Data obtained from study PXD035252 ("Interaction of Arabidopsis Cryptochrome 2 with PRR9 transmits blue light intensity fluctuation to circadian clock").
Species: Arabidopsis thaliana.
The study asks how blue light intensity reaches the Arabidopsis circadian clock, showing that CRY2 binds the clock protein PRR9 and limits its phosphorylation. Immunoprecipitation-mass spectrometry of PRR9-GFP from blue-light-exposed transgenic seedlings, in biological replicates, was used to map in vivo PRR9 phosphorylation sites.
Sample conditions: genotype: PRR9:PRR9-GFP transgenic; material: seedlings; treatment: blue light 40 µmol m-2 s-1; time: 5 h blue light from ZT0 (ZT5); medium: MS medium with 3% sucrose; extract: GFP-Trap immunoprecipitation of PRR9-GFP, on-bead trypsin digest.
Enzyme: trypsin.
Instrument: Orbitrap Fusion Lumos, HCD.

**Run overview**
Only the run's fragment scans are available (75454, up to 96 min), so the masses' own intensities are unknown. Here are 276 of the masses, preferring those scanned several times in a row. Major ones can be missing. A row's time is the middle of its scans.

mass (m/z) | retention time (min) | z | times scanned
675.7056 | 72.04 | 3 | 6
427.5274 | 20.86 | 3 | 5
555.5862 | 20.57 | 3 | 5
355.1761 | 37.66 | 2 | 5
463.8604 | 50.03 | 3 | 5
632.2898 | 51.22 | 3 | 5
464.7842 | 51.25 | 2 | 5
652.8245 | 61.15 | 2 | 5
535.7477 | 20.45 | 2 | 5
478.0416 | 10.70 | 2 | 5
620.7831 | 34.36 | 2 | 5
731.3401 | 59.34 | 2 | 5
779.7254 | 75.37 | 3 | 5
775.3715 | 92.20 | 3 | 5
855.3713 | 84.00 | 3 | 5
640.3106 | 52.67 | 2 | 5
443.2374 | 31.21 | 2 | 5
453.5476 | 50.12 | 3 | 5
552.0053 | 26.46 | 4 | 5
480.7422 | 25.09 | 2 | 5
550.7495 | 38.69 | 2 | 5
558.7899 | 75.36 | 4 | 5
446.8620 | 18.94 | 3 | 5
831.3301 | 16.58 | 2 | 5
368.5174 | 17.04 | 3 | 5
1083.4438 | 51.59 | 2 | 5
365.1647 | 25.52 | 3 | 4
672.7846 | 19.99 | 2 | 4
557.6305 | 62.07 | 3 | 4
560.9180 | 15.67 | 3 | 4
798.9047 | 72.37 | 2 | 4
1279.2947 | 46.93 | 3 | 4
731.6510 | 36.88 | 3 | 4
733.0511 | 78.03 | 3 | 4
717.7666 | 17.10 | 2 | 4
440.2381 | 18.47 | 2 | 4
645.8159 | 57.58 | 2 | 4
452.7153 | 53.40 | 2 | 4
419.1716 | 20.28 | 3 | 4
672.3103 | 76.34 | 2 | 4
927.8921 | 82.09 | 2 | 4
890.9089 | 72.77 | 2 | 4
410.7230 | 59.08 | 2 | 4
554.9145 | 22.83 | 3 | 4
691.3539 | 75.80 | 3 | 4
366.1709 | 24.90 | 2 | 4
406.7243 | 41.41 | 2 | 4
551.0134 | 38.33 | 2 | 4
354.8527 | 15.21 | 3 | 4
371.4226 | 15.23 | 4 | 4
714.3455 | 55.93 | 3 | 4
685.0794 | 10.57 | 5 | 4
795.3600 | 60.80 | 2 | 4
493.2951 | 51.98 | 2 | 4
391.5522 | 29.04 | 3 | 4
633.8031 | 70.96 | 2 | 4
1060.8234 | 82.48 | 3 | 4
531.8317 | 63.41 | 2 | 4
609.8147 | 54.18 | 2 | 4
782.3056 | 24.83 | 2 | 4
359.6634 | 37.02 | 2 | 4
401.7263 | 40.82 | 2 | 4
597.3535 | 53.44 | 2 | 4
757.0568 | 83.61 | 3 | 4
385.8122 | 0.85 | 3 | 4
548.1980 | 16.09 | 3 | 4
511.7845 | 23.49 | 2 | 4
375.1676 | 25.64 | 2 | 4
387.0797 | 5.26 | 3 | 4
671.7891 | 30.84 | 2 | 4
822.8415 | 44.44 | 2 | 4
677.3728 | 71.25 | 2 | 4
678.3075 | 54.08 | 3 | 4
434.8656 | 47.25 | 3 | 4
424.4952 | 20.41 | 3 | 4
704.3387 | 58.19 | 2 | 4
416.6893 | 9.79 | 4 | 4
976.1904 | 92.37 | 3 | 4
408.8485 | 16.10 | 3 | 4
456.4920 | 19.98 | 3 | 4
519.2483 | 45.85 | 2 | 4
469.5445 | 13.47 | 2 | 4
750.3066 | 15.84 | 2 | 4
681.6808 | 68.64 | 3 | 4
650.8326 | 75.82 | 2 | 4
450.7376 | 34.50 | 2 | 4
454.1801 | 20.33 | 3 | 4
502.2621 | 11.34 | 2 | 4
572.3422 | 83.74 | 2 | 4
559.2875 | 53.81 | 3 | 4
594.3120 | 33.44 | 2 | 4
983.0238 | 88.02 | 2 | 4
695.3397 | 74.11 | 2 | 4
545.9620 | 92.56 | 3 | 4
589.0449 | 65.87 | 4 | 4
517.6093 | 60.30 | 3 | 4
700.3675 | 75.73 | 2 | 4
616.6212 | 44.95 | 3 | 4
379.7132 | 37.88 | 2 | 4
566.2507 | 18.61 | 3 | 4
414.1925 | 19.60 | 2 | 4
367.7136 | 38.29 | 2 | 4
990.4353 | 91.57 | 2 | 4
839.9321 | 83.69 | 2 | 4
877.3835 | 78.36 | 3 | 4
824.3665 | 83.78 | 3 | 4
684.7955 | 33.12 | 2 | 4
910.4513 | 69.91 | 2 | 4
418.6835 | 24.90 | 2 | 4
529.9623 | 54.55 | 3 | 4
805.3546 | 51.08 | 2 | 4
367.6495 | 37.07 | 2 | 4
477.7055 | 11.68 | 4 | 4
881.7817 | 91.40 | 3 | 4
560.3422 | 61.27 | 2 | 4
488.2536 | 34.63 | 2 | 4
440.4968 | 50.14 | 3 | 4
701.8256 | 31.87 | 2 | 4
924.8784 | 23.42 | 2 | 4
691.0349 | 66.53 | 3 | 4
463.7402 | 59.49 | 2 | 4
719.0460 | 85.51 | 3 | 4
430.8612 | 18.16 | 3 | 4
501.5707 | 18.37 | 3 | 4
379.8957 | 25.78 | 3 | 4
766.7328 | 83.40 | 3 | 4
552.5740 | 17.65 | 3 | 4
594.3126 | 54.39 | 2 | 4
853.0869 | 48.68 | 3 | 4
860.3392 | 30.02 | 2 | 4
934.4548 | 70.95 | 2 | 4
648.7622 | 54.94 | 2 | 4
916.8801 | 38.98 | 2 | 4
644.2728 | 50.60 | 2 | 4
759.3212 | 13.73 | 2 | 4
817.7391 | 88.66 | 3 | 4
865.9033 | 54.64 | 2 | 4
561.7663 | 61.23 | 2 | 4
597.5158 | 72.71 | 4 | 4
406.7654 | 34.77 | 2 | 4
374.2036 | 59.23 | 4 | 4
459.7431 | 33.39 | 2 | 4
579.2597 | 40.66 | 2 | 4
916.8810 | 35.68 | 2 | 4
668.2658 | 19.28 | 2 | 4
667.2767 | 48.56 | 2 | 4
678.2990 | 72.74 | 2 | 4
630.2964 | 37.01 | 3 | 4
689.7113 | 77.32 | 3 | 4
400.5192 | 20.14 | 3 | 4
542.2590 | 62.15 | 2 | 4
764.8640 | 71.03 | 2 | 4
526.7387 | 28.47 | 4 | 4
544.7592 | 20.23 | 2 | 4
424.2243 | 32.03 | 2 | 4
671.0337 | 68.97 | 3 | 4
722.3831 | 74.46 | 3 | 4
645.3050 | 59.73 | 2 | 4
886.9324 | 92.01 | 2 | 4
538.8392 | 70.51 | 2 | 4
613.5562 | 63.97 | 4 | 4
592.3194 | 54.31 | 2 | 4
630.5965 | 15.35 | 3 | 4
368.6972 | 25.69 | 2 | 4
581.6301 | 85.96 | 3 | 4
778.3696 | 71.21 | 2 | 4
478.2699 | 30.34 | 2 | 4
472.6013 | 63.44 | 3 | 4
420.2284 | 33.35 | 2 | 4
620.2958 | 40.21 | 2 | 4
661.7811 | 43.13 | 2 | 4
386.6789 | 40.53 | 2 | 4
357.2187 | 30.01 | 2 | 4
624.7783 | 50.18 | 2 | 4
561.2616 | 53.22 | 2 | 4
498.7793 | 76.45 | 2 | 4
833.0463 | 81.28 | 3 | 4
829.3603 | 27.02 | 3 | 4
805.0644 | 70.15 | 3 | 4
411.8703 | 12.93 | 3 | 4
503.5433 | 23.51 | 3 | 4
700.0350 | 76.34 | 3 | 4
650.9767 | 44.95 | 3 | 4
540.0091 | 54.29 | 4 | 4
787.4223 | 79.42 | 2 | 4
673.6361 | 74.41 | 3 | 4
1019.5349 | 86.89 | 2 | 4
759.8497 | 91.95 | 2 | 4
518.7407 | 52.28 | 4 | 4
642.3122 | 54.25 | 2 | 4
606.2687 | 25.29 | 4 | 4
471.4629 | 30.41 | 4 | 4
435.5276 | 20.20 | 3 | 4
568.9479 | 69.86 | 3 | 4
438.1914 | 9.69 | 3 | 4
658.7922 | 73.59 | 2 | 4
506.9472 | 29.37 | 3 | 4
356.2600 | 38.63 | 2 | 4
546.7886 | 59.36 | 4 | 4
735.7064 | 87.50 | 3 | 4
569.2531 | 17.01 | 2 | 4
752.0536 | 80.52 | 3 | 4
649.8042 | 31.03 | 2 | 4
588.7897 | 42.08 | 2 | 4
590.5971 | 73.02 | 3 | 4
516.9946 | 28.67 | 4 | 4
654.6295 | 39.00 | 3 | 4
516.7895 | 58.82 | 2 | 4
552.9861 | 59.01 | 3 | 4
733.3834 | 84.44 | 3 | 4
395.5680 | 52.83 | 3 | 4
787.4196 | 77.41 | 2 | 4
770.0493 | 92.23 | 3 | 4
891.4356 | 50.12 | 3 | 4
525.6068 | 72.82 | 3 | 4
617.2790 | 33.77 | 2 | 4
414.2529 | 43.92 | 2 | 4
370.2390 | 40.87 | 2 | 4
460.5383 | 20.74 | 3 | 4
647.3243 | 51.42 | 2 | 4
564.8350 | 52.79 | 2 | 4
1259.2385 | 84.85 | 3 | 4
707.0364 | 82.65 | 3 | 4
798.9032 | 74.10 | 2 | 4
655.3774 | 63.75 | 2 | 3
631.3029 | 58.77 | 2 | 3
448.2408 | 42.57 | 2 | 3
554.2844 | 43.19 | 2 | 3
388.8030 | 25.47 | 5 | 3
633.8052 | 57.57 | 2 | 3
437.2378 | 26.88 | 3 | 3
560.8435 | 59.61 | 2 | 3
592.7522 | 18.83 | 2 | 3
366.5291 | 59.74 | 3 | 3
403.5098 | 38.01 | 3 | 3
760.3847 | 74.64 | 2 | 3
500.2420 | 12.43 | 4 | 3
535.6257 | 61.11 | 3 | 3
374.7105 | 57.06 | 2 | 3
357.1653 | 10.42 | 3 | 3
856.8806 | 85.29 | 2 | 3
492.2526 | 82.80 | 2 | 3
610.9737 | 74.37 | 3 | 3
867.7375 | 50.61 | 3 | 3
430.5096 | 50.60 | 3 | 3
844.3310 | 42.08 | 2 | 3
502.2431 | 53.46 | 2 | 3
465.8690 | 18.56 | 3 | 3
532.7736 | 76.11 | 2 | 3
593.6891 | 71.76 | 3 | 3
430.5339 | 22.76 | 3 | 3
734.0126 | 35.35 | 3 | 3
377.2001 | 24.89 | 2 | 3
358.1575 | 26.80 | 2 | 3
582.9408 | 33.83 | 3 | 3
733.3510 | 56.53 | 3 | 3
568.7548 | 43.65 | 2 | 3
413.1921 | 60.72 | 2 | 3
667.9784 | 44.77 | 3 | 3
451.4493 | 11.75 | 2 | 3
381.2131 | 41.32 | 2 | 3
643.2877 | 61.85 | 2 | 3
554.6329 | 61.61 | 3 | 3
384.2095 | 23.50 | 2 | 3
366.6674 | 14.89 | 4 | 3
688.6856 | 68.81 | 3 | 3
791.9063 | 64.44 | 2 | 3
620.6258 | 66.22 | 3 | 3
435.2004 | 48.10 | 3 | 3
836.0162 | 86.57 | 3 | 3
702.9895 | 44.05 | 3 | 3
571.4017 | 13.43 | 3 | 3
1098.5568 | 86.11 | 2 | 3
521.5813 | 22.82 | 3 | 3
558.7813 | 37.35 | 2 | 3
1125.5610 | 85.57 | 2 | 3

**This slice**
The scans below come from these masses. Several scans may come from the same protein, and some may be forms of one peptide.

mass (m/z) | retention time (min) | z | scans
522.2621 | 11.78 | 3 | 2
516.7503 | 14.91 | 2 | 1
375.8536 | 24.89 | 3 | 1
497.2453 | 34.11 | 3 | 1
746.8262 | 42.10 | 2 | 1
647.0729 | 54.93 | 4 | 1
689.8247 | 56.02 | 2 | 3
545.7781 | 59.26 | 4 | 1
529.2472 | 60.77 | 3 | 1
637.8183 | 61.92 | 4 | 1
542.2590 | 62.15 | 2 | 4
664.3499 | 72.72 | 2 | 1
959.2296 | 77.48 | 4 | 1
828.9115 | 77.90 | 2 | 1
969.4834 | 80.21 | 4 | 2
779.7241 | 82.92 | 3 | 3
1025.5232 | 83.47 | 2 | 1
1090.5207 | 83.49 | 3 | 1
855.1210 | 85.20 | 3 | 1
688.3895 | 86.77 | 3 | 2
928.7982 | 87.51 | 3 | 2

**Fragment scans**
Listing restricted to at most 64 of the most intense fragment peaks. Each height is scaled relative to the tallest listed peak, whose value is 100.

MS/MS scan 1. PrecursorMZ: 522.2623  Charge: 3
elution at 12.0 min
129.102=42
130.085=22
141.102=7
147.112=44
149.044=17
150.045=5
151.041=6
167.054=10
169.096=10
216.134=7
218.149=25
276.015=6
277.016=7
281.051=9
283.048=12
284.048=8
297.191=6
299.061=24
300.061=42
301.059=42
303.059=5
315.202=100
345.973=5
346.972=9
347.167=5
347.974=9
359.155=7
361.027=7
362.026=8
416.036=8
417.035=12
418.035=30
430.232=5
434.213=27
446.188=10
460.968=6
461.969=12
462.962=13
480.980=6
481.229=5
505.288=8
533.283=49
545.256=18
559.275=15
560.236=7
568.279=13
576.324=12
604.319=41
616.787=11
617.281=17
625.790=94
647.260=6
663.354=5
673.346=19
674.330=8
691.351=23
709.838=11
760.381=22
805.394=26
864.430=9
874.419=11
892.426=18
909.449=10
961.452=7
First choice: [Carbamidomethyl]-RGYVASNSKDDPAK - 0.65
Source protein: Elongation factor 1-alpha 1 (A1, P0DH99), if the peptide is right
Peak labels:
129.102: y1-H2O
130.085: y1-NH3
141.102: int. PA-CO
147.112: y1
169.096: int. PA
216.134: int. SK
218.149: y2
297.191: y3-H2O
315.202: y3
359.155: int. KDD
430.232: y4
434.213: b3
446.188: int. SKDD
481.229: y9++
505.288: a4
533.283: b4
545.256: y5
559.275: b10-H2O++
568.279: b10++
576.324: a5
604.319: b5
616.787: b11-H2O++
617.281: b11-NH3++
625.790: b11++
663.354: a6
673.346: y6
691.351: b6
709.838: b13++
760.381: y7
805.394: b7
864.430: a8
874.419: y8
892.426: b8
961.452: y9

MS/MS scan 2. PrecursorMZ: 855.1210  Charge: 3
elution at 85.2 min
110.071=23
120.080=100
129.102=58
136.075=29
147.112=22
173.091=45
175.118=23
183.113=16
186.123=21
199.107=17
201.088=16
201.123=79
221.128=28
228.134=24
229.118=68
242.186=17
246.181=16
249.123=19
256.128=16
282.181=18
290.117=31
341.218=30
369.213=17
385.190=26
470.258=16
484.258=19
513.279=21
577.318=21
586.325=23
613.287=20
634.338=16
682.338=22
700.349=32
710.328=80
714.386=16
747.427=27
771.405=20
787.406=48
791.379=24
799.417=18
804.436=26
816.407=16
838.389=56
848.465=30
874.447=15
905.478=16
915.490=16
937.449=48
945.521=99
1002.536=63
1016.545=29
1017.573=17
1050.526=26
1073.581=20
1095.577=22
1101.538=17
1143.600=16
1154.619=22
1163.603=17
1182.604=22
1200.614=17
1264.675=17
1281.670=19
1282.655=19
First choice: VETGM[Carbamidomethyl]IKPGMVVTFAPTGLTTEVK - 0.15 or VETGMIKPGM[Carbamidomethyl]VVTFAPTGLTTEVK - 0.15
Source protein: Elongation factor 1-alpha 1 (A1, P0DH99), if the peptide is right
Peak labels (best match):
120.080: imm(F)
129.102: y1-H2O
147.112: y1
201.123: a2
229.118: b2
246.181: y2
256.128: int. PTG
369.213: int. PTGL
385.190: int. PGMV
470.258: int. PTGLT
484.258: int. PGMVV
577.318: y5
747.427: y7
848.465: y8
945.521: y9
1101.538: b10
1182.604: b11-H2O
1200.614: b11
1264.675: y12
1281.670: b12-H2O
1282.655: b12-NH3

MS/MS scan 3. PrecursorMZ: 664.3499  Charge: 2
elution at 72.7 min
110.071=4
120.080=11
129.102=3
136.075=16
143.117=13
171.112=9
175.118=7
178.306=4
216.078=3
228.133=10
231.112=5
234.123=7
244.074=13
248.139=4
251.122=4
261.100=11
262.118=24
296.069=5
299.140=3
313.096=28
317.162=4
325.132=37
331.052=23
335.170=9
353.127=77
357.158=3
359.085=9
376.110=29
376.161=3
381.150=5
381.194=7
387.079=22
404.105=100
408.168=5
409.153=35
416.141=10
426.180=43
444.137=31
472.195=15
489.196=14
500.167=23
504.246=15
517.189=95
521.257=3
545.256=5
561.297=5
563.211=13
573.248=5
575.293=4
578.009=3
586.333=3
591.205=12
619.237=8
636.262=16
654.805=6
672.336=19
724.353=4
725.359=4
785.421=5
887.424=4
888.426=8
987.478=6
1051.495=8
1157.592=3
First choice: AVGLSDIPAPMEK - 0.90
Source protein: Uncharacterized protein (AN1_LOCUS17275, A0A654FLZ1)
Peak labels:
129.102: y1-H2O
143.117: a2
171.112: b2
228.133: b3
504.246: y4
672.336: y6
785.421: y7
987.478: y9
1157.592: y11

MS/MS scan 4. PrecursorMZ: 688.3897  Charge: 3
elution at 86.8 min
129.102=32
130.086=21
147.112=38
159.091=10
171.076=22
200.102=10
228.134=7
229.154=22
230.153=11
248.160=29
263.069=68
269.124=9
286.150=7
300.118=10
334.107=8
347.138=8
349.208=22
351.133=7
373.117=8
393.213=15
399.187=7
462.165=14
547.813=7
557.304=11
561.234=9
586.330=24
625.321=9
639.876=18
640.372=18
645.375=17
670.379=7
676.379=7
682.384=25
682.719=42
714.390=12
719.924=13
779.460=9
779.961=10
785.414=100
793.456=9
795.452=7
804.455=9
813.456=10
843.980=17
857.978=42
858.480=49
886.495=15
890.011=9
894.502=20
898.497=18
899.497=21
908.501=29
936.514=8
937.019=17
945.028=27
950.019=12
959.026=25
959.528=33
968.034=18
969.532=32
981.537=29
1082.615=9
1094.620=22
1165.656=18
First choice: ERGITIDIALWK[Trimethyl]FETTK - 0.90
Source protein: Elongation factor 1-alpha 1 (A1, P0DH99)
Peak labels:
129.102: y1-H2O
130.086: y1-NH3
147.112: y1
159.091: imm(W)
248.160: y2
269.124: b2-NH3
286.150: b2
349.208: y3
393.213: b7++
547.813: y8++
557.304: b5
625.321: y5
639.876: y10++
640.372: y10++ iso1
645.375: y16+++
670.379: b6
682.384: precursor-H2O+++
682.719: precursor-NH3+++
719.924: b12++
785.414: b7
793.456: b13++
795.452: y6
804.455: y13++
857.978: b14++
858.480: b14++ iso1
898.497: b8
899.497: b15-H2O++
908.501: b15++
950.019: b16-H2O++
959.026: b16++
959.528: b16++ iso1
969.532: b9
981.537: y7
1082.615: b10
1094.620: y8
1165.656: y9

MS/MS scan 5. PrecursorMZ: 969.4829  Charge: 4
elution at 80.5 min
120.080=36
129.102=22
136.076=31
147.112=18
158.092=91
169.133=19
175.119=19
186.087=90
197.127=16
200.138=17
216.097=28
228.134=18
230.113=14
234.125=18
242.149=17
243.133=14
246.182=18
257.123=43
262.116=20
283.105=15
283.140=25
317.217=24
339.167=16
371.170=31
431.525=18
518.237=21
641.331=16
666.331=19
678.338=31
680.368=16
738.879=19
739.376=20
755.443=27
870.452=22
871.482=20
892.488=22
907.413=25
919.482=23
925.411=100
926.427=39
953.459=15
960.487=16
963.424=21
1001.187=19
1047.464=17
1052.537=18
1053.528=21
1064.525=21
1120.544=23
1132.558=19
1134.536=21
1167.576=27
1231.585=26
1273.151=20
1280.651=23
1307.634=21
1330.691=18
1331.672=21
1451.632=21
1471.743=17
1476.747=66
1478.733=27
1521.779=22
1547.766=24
First choice: [Carbamidomethyl]-GAANFTSQVIIMNHPGQIGNGYAPVLDC[Carbamidomethyl]HTSHIAVK - 0.40
Source protein: Elongation factor 1-alpha 1 (A1, P0DH99), if the peptide is right
Peak labels:
120.080: imm(F)
129.102: y1-H2O
136.076: imm(Y)
147.112: y1
158.092: a2
186.087: b2
246.182: y2
257.123: b3
283.140: int. PGQ
317.217: y3
371.170: b4
518.237: b5
738.879: y13++
739.376: y13++ iso1
755.443: y7
892.488: y8
960.487: b18-NH3++
1052.537: y9
1167.576: y10
1280.651: y11
1471.743: y27++
1476.747: y13

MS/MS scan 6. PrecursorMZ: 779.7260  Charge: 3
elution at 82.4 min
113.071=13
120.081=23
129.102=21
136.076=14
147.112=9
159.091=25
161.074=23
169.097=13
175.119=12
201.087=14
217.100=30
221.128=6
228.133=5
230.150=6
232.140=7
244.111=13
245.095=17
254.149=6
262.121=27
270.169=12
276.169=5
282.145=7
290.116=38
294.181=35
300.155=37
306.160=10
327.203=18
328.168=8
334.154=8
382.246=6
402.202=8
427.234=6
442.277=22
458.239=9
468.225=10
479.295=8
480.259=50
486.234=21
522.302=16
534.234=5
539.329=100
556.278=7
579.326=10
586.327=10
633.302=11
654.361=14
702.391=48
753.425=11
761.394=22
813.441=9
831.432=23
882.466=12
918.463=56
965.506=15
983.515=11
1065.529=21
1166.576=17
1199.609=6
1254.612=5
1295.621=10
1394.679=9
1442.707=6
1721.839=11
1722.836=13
First choice: [Carbamidomethyl]-MTPTKPMVVETFSEYPPLGR - 0.70
Source protein: Elongation factor 1-alpha 1 (A1, P0DH99), if the peptide is right
Peak labels:
120.081: imm(F)
136.076: imm(Y)
161.074: a1
175.119: y1
230.150: int. TK
232.140: y2
262.121: a2
270.169: y5++
282.145: int. TPT-H2O
290.116: b2
300.155: int. TPT
327.203: int. PTK
328.168: int. PMV
427.234: int. PMVV
442.277: y4
458.239: int. TKPM
522.302: y5-NH3
539.329: y5
556.278: int. PMVVE
654.361: int. PTKPMV
702.391: y6
831.432: y7
918.463: y8
1065.529: y9
1166.576: y10
1254.612: b11-H2O
1295.621: y11
1394.679: y12
1721.839: y15
1722.836: y15 iso1

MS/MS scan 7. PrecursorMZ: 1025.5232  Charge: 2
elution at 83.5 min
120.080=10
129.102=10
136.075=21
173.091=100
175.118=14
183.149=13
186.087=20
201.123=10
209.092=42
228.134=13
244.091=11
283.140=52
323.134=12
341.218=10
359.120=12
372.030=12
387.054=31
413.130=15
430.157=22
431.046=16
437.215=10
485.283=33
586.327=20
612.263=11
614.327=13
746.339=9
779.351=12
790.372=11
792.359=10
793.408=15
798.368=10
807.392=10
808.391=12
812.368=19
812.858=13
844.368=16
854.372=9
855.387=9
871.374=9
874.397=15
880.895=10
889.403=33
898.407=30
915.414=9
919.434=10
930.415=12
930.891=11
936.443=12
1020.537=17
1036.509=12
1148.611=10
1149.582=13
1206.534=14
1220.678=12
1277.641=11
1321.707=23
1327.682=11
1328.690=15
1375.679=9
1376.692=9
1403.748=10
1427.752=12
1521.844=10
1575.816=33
First choice: ANEDVTVTSINLGNNFITK - 0.90
Source protein: T10O24.12 (Q9XIK2)
Peak labels:
120.080: imm(F)
129.102: y1-H2O
186.087: b2
413.130: b4-NH3
430.157: b4
612.263: b6-H2O
793.408: y7
812.368: b8-H2O
1020.537: y9
1220.678: y11
1321.707: y12
1403.748: y13-NH3
1521.844: y14

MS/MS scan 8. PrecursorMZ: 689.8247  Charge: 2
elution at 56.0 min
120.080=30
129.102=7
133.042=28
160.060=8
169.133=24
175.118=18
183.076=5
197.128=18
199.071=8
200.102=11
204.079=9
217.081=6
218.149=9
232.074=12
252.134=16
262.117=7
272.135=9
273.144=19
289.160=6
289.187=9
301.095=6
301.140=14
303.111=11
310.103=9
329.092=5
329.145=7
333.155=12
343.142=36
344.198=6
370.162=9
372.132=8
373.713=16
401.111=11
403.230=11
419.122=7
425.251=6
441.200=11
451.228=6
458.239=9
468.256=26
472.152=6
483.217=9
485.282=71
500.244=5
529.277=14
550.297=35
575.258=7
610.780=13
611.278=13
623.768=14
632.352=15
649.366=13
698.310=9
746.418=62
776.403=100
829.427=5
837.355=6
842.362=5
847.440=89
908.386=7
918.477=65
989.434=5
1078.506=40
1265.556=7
First choice: no reliable match

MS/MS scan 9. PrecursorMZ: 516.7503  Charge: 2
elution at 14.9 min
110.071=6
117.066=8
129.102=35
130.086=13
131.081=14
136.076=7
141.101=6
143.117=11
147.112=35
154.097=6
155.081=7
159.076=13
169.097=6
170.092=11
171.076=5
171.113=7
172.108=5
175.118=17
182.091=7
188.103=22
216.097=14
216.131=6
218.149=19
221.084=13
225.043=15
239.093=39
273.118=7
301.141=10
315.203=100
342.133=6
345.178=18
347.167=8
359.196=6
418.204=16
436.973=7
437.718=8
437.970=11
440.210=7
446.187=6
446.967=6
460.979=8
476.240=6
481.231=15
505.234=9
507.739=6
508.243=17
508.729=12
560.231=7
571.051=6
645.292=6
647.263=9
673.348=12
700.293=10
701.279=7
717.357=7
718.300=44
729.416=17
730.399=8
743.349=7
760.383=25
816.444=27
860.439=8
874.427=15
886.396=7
First choice: ASNSKDDPAK - 0.99
Source protein: Elongation factor 1-alpha 1 (A1, P0DH99)
Peak labels:
129.102: y1-H2O
130.086: y1-NH3
131.081: a2
141.101: int. PA-CO
147.112: y1
159.076: b2
169.097: int. PA
218.149: y2
273.118: b3
315.203: y3
437.718: y8++
446.187: int. SKDD
481.231: y9++
507.739: precursor-H2O++
508.243: precursor-NH3++
673.348: y6
700.293: b7-H2O
701.279: b7-NH3
718.300: b7
743.349: y7-NH3
760.383: y7
874.427: y8
886.396: b9

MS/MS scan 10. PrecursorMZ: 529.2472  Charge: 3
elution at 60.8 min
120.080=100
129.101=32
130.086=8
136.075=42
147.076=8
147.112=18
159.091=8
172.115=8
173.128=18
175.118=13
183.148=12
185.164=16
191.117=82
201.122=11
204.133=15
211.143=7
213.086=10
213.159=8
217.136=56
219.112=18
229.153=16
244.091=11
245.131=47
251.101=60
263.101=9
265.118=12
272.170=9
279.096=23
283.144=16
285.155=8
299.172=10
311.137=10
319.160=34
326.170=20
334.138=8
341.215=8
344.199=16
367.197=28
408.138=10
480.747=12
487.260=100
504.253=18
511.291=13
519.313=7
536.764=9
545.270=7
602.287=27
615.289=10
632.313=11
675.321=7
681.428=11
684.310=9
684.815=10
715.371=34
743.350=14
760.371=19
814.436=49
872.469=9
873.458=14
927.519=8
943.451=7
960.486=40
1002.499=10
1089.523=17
First choice: AFDYESLQQHGYK - 0.99
Source protein: Uncharacterized protein (AN1_LOCUS17275, A0A654FLZ1)
Peak labels:
120.080: imm(F)
129.101: y1-H2O
130.086: y1-NH3
136.075: imm(Y)
147.076: y2-NH3++
147.112: y1
191.117: a2
219.112: b2
334.138: b3
367.197: y3
408.138: int. DYE
480.747: y8++
504.253: y4
545.270: y9++
615.289: y5-NH3
632.313: y5
684.310: y11++
684.815: y11++ iso1
743.350: y6-NH3
760.371: y6
873.458: y7
943.451: y8-NH3
960.486: y8
1089.523: y9
Probable co-eluting peptide: MLVLDPSQR, charge 2, m/z 529.79; its peaks: y1 175.118, b2 245.131, b3 344.199, y4 487.260, y5 602.287, y6 715.371, y7 814.436, y8 927.519

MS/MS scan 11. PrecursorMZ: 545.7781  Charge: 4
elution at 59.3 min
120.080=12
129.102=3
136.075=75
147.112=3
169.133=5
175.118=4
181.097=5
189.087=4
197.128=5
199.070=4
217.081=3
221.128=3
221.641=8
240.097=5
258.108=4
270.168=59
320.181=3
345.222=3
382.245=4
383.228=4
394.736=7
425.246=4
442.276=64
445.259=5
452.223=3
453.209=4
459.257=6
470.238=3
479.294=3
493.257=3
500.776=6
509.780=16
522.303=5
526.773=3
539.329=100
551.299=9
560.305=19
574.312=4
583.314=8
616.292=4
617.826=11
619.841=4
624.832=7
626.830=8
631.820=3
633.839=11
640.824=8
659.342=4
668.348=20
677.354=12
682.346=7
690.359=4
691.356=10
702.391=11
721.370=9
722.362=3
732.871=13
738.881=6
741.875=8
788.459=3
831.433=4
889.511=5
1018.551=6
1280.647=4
First choice: QIGNGYAPVLDC[Carbamidomethyl]HTSHIAVK - 0.90
Source protein: Elongation factor 1-alpha 1 (A1, P0DH99)
Peak labels:
129.102: y1-H2O
136.075: imm(Y)
147.112: y1
452.223: b5-H2O
453.209: b5-NH3
470.238: b5
526.773: y9++
631.820: y11-H2O++
640.824: y11++
690.359: y12++
738.881: y13++
1280.647: y11

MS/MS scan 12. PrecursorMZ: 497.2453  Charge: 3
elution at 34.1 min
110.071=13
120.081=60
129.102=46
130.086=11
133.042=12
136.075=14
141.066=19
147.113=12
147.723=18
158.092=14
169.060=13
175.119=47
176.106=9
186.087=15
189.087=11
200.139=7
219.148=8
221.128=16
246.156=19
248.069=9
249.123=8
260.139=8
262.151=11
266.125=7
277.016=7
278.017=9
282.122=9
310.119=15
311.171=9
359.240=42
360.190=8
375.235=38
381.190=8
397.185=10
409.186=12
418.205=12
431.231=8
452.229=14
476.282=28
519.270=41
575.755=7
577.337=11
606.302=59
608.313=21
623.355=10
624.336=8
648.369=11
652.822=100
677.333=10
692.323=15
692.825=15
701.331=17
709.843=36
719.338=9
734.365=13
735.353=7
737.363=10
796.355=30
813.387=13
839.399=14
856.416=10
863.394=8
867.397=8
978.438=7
First choice: ANGLRDEGASC[Carbamidomethyl]LAR - 0.99
Source protein: T10O24.12 (Q9XIK2)
Peak labels:
133.042: imm(C(cam))
158.092: a2
169.060: b2-NH3
175.119: y1
186.087: b2
246.156: y2
248.069: int. SC[Carbamidomethyl]
260.139: y4++
359.240: y3
519.270: y4
606.302: y5
652.822: y12++
677.333: y6
701.331: y13-NH3++
709.843: y13++
734.365: y7
796.355: b8-NH3
813.387: b8
867.397: b9-NH3
978.438: y9

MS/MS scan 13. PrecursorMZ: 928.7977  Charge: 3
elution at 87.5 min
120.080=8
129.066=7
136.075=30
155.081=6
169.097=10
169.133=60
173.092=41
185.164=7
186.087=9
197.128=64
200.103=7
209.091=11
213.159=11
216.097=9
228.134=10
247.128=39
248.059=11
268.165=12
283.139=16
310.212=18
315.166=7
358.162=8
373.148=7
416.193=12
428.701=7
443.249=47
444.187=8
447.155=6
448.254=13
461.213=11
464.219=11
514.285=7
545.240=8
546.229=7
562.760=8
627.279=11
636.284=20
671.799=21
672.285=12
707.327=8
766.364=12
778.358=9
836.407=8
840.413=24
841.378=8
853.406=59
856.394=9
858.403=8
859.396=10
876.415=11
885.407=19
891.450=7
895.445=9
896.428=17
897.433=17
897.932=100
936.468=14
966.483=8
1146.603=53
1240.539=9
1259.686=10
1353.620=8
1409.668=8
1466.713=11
First choice: GAANFTSQVIIMNHPGQIGNGYAPVLD - 0.90
Source protein: Elongation factor 1-alpha 1 (A1, P0DH99)
Peak labels:
120.080: imm(F)
129.066: b2
136.075: imm(Y)
200.103: b3
247.128: y2
443.249: y4
444.187: b5-NH3
461.213: b5
514.285: y5
545.240: b6-NH3
858.403: b9-H2O
859.396: b9-NH3
876.415: b9
1466.713: b14-H2O

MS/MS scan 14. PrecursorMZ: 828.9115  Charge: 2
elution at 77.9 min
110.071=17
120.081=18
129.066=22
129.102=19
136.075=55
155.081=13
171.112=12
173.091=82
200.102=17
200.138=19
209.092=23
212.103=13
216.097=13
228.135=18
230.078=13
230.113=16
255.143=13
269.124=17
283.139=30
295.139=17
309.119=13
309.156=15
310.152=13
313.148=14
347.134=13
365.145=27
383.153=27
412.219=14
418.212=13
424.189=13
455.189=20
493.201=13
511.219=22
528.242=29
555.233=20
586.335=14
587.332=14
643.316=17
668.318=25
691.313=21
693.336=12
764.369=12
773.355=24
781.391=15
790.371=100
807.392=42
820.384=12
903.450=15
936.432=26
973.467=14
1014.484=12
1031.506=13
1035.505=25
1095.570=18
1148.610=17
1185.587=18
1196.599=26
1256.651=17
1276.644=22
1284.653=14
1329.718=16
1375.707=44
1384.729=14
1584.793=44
First choice: GAANFTSQVIIMNHPG - 0.99
Source protein: Elongation factor 1-alpha 1 (A1, P0DH99)
Peak labels:
110.071: imm(H)
120.081: imm(F)
129.066: b2
155.081: y2-H2O
173.091: y2
200.102: b3
310.152: y3
424.189: y4
555.233: y5
668.318: y6
764.369: y7-NH3
781.391: y7
820.384: precursor-NH3++
1095.570: y10
1196.599: y11

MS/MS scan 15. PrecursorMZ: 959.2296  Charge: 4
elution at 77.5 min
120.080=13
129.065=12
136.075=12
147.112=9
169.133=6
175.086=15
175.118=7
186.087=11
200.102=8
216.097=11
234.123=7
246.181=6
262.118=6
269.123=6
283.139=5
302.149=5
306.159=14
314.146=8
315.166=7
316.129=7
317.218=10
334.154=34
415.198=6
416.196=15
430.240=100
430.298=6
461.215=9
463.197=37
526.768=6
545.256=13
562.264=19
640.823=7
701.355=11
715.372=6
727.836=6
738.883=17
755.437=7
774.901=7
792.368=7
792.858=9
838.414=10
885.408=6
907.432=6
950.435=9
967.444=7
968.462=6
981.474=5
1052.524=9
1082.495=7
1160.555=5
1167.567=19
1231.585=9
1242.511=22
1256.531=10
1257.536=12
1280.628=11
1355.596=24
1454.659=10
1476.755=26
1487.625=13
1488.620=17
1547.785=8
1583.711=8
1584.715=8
Compared with scan 13, the neutral mass is about 1049.52 Da heavier. Shared peaks include that scan's b2, b3 and b5.
First choice: GAANFTSQVIIM[Oxidation]NHPGQIGNGYAPVLDC[Carbamidomethyl]HTSHIAVK - 0.80 or GAANFTSQVIIMNHP[Oxidation]GQIGNGYAPVLDC[Carbamidomethyl]HTSHIAVK - 0.10
Source protein: Elongation factor 1-alpha 1 (A1, P0DH99)
Peak labels (best match):
120.080: imm(F)
129.065: b2
136.075: imm(Y)
147.112: y1
200.102: b3
246.181: y2
283.139: int. PGQ
314.146: b4
315.166: int. SQV
317.218: y3
430.298: y4
461.215: b5
526.768: y9++
562.264: b6
640.823: y11++
738.883: y13++
755.437: y7
968.462: b19-NH3++
1052.524: y9
1167.567: y10
1280.628: y11
1476.755: y13
1547.785: y14

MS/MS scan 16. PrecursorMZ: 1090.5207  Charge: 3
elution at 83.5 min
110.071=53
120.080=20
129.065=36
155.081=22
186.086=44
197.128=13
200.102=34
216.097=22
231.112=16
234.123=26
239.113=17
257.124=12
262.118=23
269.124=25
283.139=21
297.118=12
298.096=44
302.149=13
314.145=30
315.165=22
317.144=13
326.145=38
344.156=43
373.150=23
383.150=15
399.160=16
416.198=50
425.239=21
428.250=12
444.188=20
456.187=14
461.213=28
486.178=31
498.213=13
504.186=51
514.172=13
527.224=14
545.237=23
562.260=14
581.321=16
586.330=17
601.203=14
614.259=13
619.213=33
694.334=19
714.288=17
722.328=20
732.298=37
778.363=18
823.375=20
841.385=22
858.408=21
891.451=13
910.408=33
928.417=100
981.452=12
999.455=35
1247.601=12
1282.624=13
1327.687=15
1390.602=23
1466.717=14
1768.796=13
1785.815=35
Against scan 13, the neutral mass is about 485.17 Da heavier. Shared peaks include that scan's b2, b3 and b5. Moved by the same mass: that scan's y2 to 732.298 (y6 here), y4 to 928.417 (y8 here), y5 to 999.455 (y9 here).
First choice: GAANFTSQVIIMNHPGQIGNGYAPVLDC[Carbamidomethyl]HTS - 0.90
Source protein: Elongation factor 1-alpha 1 (A1, P0DH99)
Peak labels:
110.071: imm(H)
120.080: imm(F)
129.065: b2
155.081: int. PG
186.086: int. AN
197.128: int. PV
200.102: b3
216.097: int. SQ
234.123: int. NF-CO
239.113: int. HT
257.124: int. AAN
262.118: int. NF
283.139: int. PGQ
297.118: b4-NH3
298.096: int. C[Carbamidomethyl]H
314.145: b4
315.165: int. SQV
317.144: int. TSQ
326.145: y3-H2O
344.156: y3
383.150: int. MNH
425.239: int. PVLD
428.250: int. SQVI
444.188: b5-NH3
461.213: b5
486.178: y4-H2O
504.186: y4
514.172: int. DC[Carbamidomethyl]HT
545.237: b6-NH3
562.260: b6
601.203: y5-H2O
619.213: y5
714.288: y6-H2O
722.328: int. PVLDC[Carbamidomethyl]H
732.298: y6
858.408: b9-H2O
910.408: y8-H2O
928.417: y8
981.452: y9-H2O
999.455: y9
1390.602: y13
1466.717: b14-H2O
1768.796: y17-NH3
1785.815: y17

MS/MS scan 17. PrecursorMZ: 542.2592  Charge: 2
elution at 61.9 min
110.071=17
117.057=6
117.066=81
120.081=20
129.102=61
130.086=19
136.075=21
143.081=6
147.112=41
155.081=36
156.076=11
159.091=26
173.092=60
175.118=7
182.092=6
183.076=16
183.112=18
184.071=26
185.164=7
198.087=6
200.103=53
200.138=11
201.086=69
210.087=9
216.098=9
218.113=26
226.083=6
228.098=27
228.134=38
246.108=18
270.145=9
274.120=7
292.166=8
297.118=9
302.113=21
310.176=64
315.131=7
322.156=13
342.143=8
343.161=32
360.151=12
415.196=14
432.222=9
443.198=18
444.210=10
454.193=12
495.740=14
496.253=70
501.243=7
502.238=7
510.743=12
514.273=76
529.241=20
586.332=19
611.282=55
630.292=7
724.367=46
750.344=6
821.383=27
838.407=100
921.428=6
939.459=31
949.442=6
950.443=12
First choice: [Carbamidomethyl]-STNLDWYK - 0.85
Source protein: Elongation factor 1-alpha 1 (A1, P0DH99)
Peak labels:
117.066: a1
129.102: y1-H2O
130.086: y1-NH3
136.075: imm(Y)
147.112: y1
159.091: imm(W)
198.087: int. TN-H2O
200.138: int. NL-CO
216.098: int. TN
218.113: a2
228.098: b2-H2O
228.134: int. NL
246.108: b2
274.120: int. DW-CO
292.166: y2-H2O
302.113: int. DW
310.176: y2
342.143: b3-H2O
343.161: int. NLD
360.151: b3
415.196: int. LDW
444.210: int. TNLD
496.253: y3
529.241: int. NLDW
611.282: y4
724.367: y5
821.383: y6-NH3
838.407: y6
939.459: y7

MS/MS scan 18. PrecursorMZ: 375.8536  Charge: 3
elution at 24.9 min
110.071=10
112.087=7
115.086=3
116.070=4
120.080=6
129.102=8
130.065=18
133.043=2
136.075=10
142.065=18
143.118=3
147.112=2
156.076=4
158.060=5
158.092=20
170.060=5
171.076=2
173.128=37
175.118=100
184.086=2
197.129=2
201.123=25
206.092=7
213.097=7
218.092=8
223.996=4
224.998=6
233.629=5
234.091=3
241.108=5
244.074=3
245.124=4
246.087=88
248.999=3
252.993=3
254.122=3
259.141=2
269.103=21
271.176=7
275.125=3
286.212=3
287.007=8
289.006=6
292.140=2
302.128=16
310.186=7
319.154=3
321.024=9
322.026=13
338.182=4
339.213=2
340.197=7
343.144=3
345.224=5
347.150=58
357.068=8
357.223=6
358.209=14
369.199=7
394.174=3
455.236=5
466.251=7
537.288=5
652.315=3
First choice: C[Carbamidomethyl]TVIDAPGHR - 0.98
Source protein: Elongation factor 1-alpha 1 (A1, P0DH99)
Peak labels:
110.071: imm(H)
112.087: imm(R-NH3)
133.043: a1
158.092: y1-NH3
175.118: y1
233.629: y4++
234.091: a2
244.074: b2-H2O
292.140: int. PGH
343.144: b3-H2O
369.199: y3
466.251: y4
537.288: y5
652.315: y6

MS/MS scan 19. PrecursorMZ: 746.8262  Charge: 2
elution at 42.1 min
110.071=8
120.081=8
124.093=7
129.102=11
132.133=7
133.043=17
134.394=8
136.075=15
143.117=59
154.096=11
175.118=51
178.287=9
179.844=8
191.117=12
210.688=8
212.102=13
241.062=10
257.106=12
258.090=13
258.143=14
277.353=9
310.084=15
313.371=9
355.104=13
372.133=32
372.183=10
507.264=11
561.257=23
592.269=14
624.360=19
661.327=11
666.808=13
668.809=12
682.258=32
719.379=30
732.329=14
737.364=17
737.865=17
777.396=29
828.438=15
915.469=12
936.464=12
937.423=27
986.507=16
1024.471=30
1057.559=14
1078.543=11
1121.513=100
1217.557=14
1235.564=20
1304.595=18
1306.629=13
First choice: C[Carbamidomethyl]PNPSC[Carbamidomethyl]GNVNFAR - 0.99
Source protein: Transcription initiation factor TFIID subunit 15b (TAF15B, Q94KD0)
Peak labels:
120.081: imm(F)
133.043: a1
175.118: y1
212.102: int. PN
258.090: b2
355.104: b3-NH3
372.133: b3
507.264: y4
561.257: y10++
666.808: y12++
777.396: y7
937.423: y8
1024.471: y9
1121.513: y10
1217.557: y11-H2O
1235.564: y11

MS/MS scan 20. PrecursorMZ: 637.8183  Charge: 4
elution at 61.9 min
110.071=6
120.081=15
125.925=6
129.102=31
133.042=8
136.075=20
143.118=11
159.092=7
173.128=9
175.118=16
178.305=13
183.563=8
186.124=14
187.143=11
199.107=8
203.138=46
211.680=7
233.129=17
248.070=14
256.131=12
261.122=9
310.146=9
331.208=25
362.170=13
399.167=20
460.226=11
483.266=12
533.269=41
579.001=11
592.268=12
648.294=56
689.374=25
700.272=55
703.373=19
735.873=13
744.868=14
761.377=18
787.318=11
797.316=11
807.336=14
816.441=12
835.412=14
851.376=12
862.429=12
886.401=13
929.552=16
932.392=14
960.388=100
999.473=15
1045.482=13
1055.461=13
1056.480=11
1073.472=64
First choice: GKDGQGEDVIKPYTPTTLDSDVGR - 0.90
Source protein: NADH--cytochrome b5 reductase 1 (CBR1, Q9ZNT1)
Peak labels:
136.075: imm(Y)
175.118: y1
186.124: b2
331.208: y3
362.170: int. PYT
533.269: y5
648.294: y6
735.873: b14-H2O++
744.868: b14++
761.377: y7
787.318: b8
835.412: b16-NH3++
862.429: y8
886.401: b9
999.473: b10

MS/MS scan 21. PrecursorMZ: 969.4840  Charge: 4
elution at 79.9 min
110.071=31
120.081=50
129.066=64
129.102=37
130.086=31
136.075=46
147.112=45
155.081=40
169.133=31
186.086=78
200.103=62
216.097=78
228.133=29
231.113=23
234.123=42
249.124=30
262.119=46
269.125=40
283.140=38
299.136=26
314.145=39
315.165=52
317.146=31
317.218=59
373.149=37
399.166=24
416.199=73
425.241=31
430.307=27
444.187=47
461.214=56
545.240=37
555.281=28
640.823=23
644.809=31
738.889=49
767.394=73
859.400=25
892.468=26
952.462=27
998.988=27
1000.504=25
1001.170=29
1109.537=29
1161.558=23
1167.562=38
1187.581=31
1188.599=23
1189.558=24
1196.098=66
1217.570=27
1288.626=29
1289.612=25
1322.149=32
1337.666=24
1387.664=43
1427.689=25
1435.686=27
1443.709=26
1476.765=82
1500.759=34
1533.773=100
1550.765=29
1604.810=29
First choice: GAANFTSQVIIMNHPGQIGNGYAPVLDC[Carbamidomethyl]H[Carbamidomethyl]TSHIAVK - 0.20 or GAANFTSQVIIMNHPGQIGNGYAPVLDC[Carbamidomethyl]HTSH[Carbamidomethyl]IAVK - 0.20
Source protein: Elongation factor 1-alpha 1 (A1, P0DH99), if the peptide is right
Peak labels (best match):
110.071: imm(H)
120.081: imm(F)
129.066: b2
129.102: y1-H2O
130.086: y1-NH3
136.075: imm(Y)
147.112: y1
155.081: int. PG
186.086: int. AN
200.103: b3
216.097: int. SQ
228.133: int. QV
231.113: int. FT-H2O
234.123: int. NF-CO
249.124: int. FT
262.119: int. NF
283.140: int. PGQ
299.136: int. TSQ-H2O
314.145: b4
315.165: int. SQV
317.146: int. TSQ
317.218: y3
425.241: int. PVLD
430.307: y4
444.187: b5-NH3
461.214: b5
545.240: b6-NH3
555.281: y9++
767.394: y13++
859.400: b9-NH3
1000.504: y27+++
1109.537: y9
1187.581: y22-NH3++
1196.098: y22++
1337.666: y11
1443.709: y26++
1533.773: y13
1604.810: y14

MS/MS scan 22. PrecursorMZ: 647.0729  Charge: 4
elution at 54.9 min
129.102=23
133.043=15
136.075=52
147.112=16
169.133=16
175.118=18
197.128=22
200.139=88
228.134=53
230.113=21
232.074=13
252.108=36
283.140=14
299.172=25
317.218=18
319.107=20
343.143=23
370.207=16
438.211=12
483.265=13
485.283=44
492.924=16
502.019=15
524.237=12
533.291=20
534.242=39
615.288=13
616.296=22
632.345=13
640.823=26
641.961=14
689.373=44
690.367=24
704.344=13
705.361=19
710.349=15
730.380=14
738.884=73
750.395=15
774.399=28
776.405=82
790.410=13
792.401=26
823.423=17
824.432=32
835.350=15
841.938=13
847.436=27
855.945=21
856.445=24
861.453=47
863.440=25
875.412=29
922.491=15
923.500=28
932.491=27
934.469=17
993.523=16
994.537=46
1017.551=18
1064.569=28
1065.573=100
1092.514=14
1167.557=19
Compared with scan 11, the neutral mass is about 405.18 Da heavier. Shared peaks include scan 11's y1, y11++, y12++ and y13++. Moved by the same mass: scan 11's b5 to 875.412 (b9 here).
First choice: NHPGQIGNGYAPVLDC[Carbamidomethyl]HTSHIAVK - 0.90
Source protein: Elongation factor 1-alpha 1 (A1, P0DH99)
Peak labels:
129.102: y1-H2O
133.043: imm(C(cam))
136.075: imm(Y)
147.112: y1
252.108: b2
283.140: int. PGQ
317.218: y3
438.211: b9++
492.924: y13+++
534.242: b5
640.823: y11++
690.367: y12++
704.344: b7
730.380: y13-NH3++
738.884: y13++
774.399: y14++
855.945: y15++
856.445: y15++ iso1
875.412: b9
1167.557: y10
Probable co-eluting peptide: NIAAVIYRDEK, charge 2, m/z 646.36; its peaks: b2 228.134, b3 299.172, b4 370.207, y5 710.349, y9 1064.569

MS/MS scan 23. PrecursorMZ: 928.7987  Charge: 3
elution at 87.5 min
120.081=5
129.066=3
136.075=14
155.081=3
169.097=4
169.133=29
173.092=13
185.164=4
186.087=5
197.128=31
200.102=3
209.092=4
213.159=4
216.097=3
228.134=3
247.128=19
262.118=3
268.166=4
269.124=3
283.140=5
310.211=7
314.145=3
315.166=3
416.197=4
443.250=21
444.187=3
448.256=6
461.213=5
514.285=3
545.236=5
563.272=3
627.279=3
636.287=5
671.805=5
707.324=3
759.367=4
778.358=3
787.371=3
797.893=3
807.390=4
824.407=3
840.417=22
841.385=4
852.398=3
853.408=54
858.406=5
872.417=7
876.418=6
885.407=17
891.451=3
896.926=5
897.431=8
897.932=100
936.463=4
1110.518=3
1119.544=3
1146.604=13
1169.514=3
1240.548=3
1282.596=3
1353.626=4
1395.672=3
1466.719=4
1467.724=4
The same precursor as scan 13 and at about the same time. Recurring here: that scan's b2, b3, b5, b9, y2, y4 and y5.
First choice: GAANFTSQVIIMNHPGQIGNGYAPVLD - 0.90
Source protein: Elongation factor 1-alpha 1 (A1, P0DH99)
Peak labels:
120.081: imm(F)
129.066: b2
136.075: imm(Y)
200.102: b3
247.128: y2
314.145: b4
443.250: y4
444.187: b5-NH3
461.213: b5
514.285: y5
545.236: b6-NH3
858.406: b9-H2O
876.418: b9
1466.719: b14-H2O
1467.724: b14-H2O iso1

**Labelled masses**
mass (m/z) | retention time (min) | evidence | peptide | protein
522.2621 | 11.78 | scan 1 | [Carbamidomethyl]-RGYVASNSKDDPAK (uncertain) | A1, if the peptide is right
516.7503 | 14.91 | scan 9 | ASNSKDDPAK | A1
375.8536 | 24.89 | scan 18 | C[Carbamidomethyl]TVIDAPGHR | A1
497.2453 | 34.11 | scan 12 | ANGLRDEGASC[Carbamidomethyl]LAR | T10O24.12 (Q9XIK2)
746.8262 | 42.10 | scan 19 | C[Carbamidomethyl]PNPSC[Carbamidomethyl]GNVNFAR | TAF15B
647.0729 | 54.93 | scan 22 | NHPGQIGNGYAPVLDC[Carbamidomethyl]HTSHIAVK | A1
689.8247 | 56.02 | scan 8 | unlabelled | -
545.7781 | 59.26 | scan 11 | QIGNGYAPVLDC[Carbamidomethyl]HTSHIAVK | A1
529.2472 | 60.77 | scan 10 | AFDYESLQQHGYK | Uncharacterized protein (A0A654FLZ1)
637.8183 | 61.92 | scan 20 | GKDGQGEDVIKPYTPTTLDSDVGR | CBR1
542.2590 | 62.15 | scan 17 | [Carbamidomethyl]-STNLDWYK | A1
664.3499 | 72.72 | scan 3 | AVGLSDIPAPMEK | Uncharacterized protein (A0A654FLZ1)
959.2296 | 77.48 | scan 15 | GAANFTSQVIIM[Oxidation]NHPGQIGNGYAPVLDC[Carbamidomethyl]HTSHIAVK (site uncertain) | A1
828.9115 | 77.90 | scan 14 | GAANFTSQVIIMNHPG | A1
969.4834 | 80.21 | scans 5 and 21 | [Carbamidomethyl]-GAANFTSQVIIMNHPGQIGNGYAPVLDC[Carbamidomethyl]HTSHIAVK (only a guess) | A1, if the peptide is right
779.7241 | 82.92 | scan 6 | [Carbamidomethyl]-MTPTKPMVVETFSEYPPLGR (uncertain) | A1, if the peptide is right
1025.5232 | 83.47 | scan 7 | ANEDVTVTSINLGNNFITK | T10O24.12 (Q9XIK2)
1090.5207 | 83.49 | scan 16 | GAANFTSQVIIMNHPGQIGNGYAPVLDC[Carbamidomethyl]HTS | A1
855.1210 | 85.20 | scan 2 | VETGM[Carbamidomethyl]IKPGMVVTFAPTGLTTEVK (only a guess) | A1, if the peptide is right
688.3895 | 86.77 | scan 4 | ERGITIDIALWK[Trimethyl]FETTK | A1
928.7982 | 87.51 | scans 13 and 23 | GAANFTSQVIIMNHPGQIGNGYAPVLD | A1

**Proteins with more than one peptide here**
- Scans 3 and 10: 2 peptides of Uncharacterized protein (AN1_LOCUS17275, A0A654FLZ1). These scans cover residues 63-88 of its 178 residues.
- Scans 4, 9, 11, 13, 14, 15, 16, 17, 18, 22 and 23: 10 peptides of Elongation factor 1-alpha 1 (A1, P0DH99). These scans cover residues 68-84, 87-96, 205-212 and 314-359 of its 449 residues. Scans 1, 2, 5, 6 and 21 may belong here too.
- Scans 7 and 12: 2 peptides of T10O24.12 (Q9XIK2). These scans cover residues 592-605 and 638-656 of its 681 residues.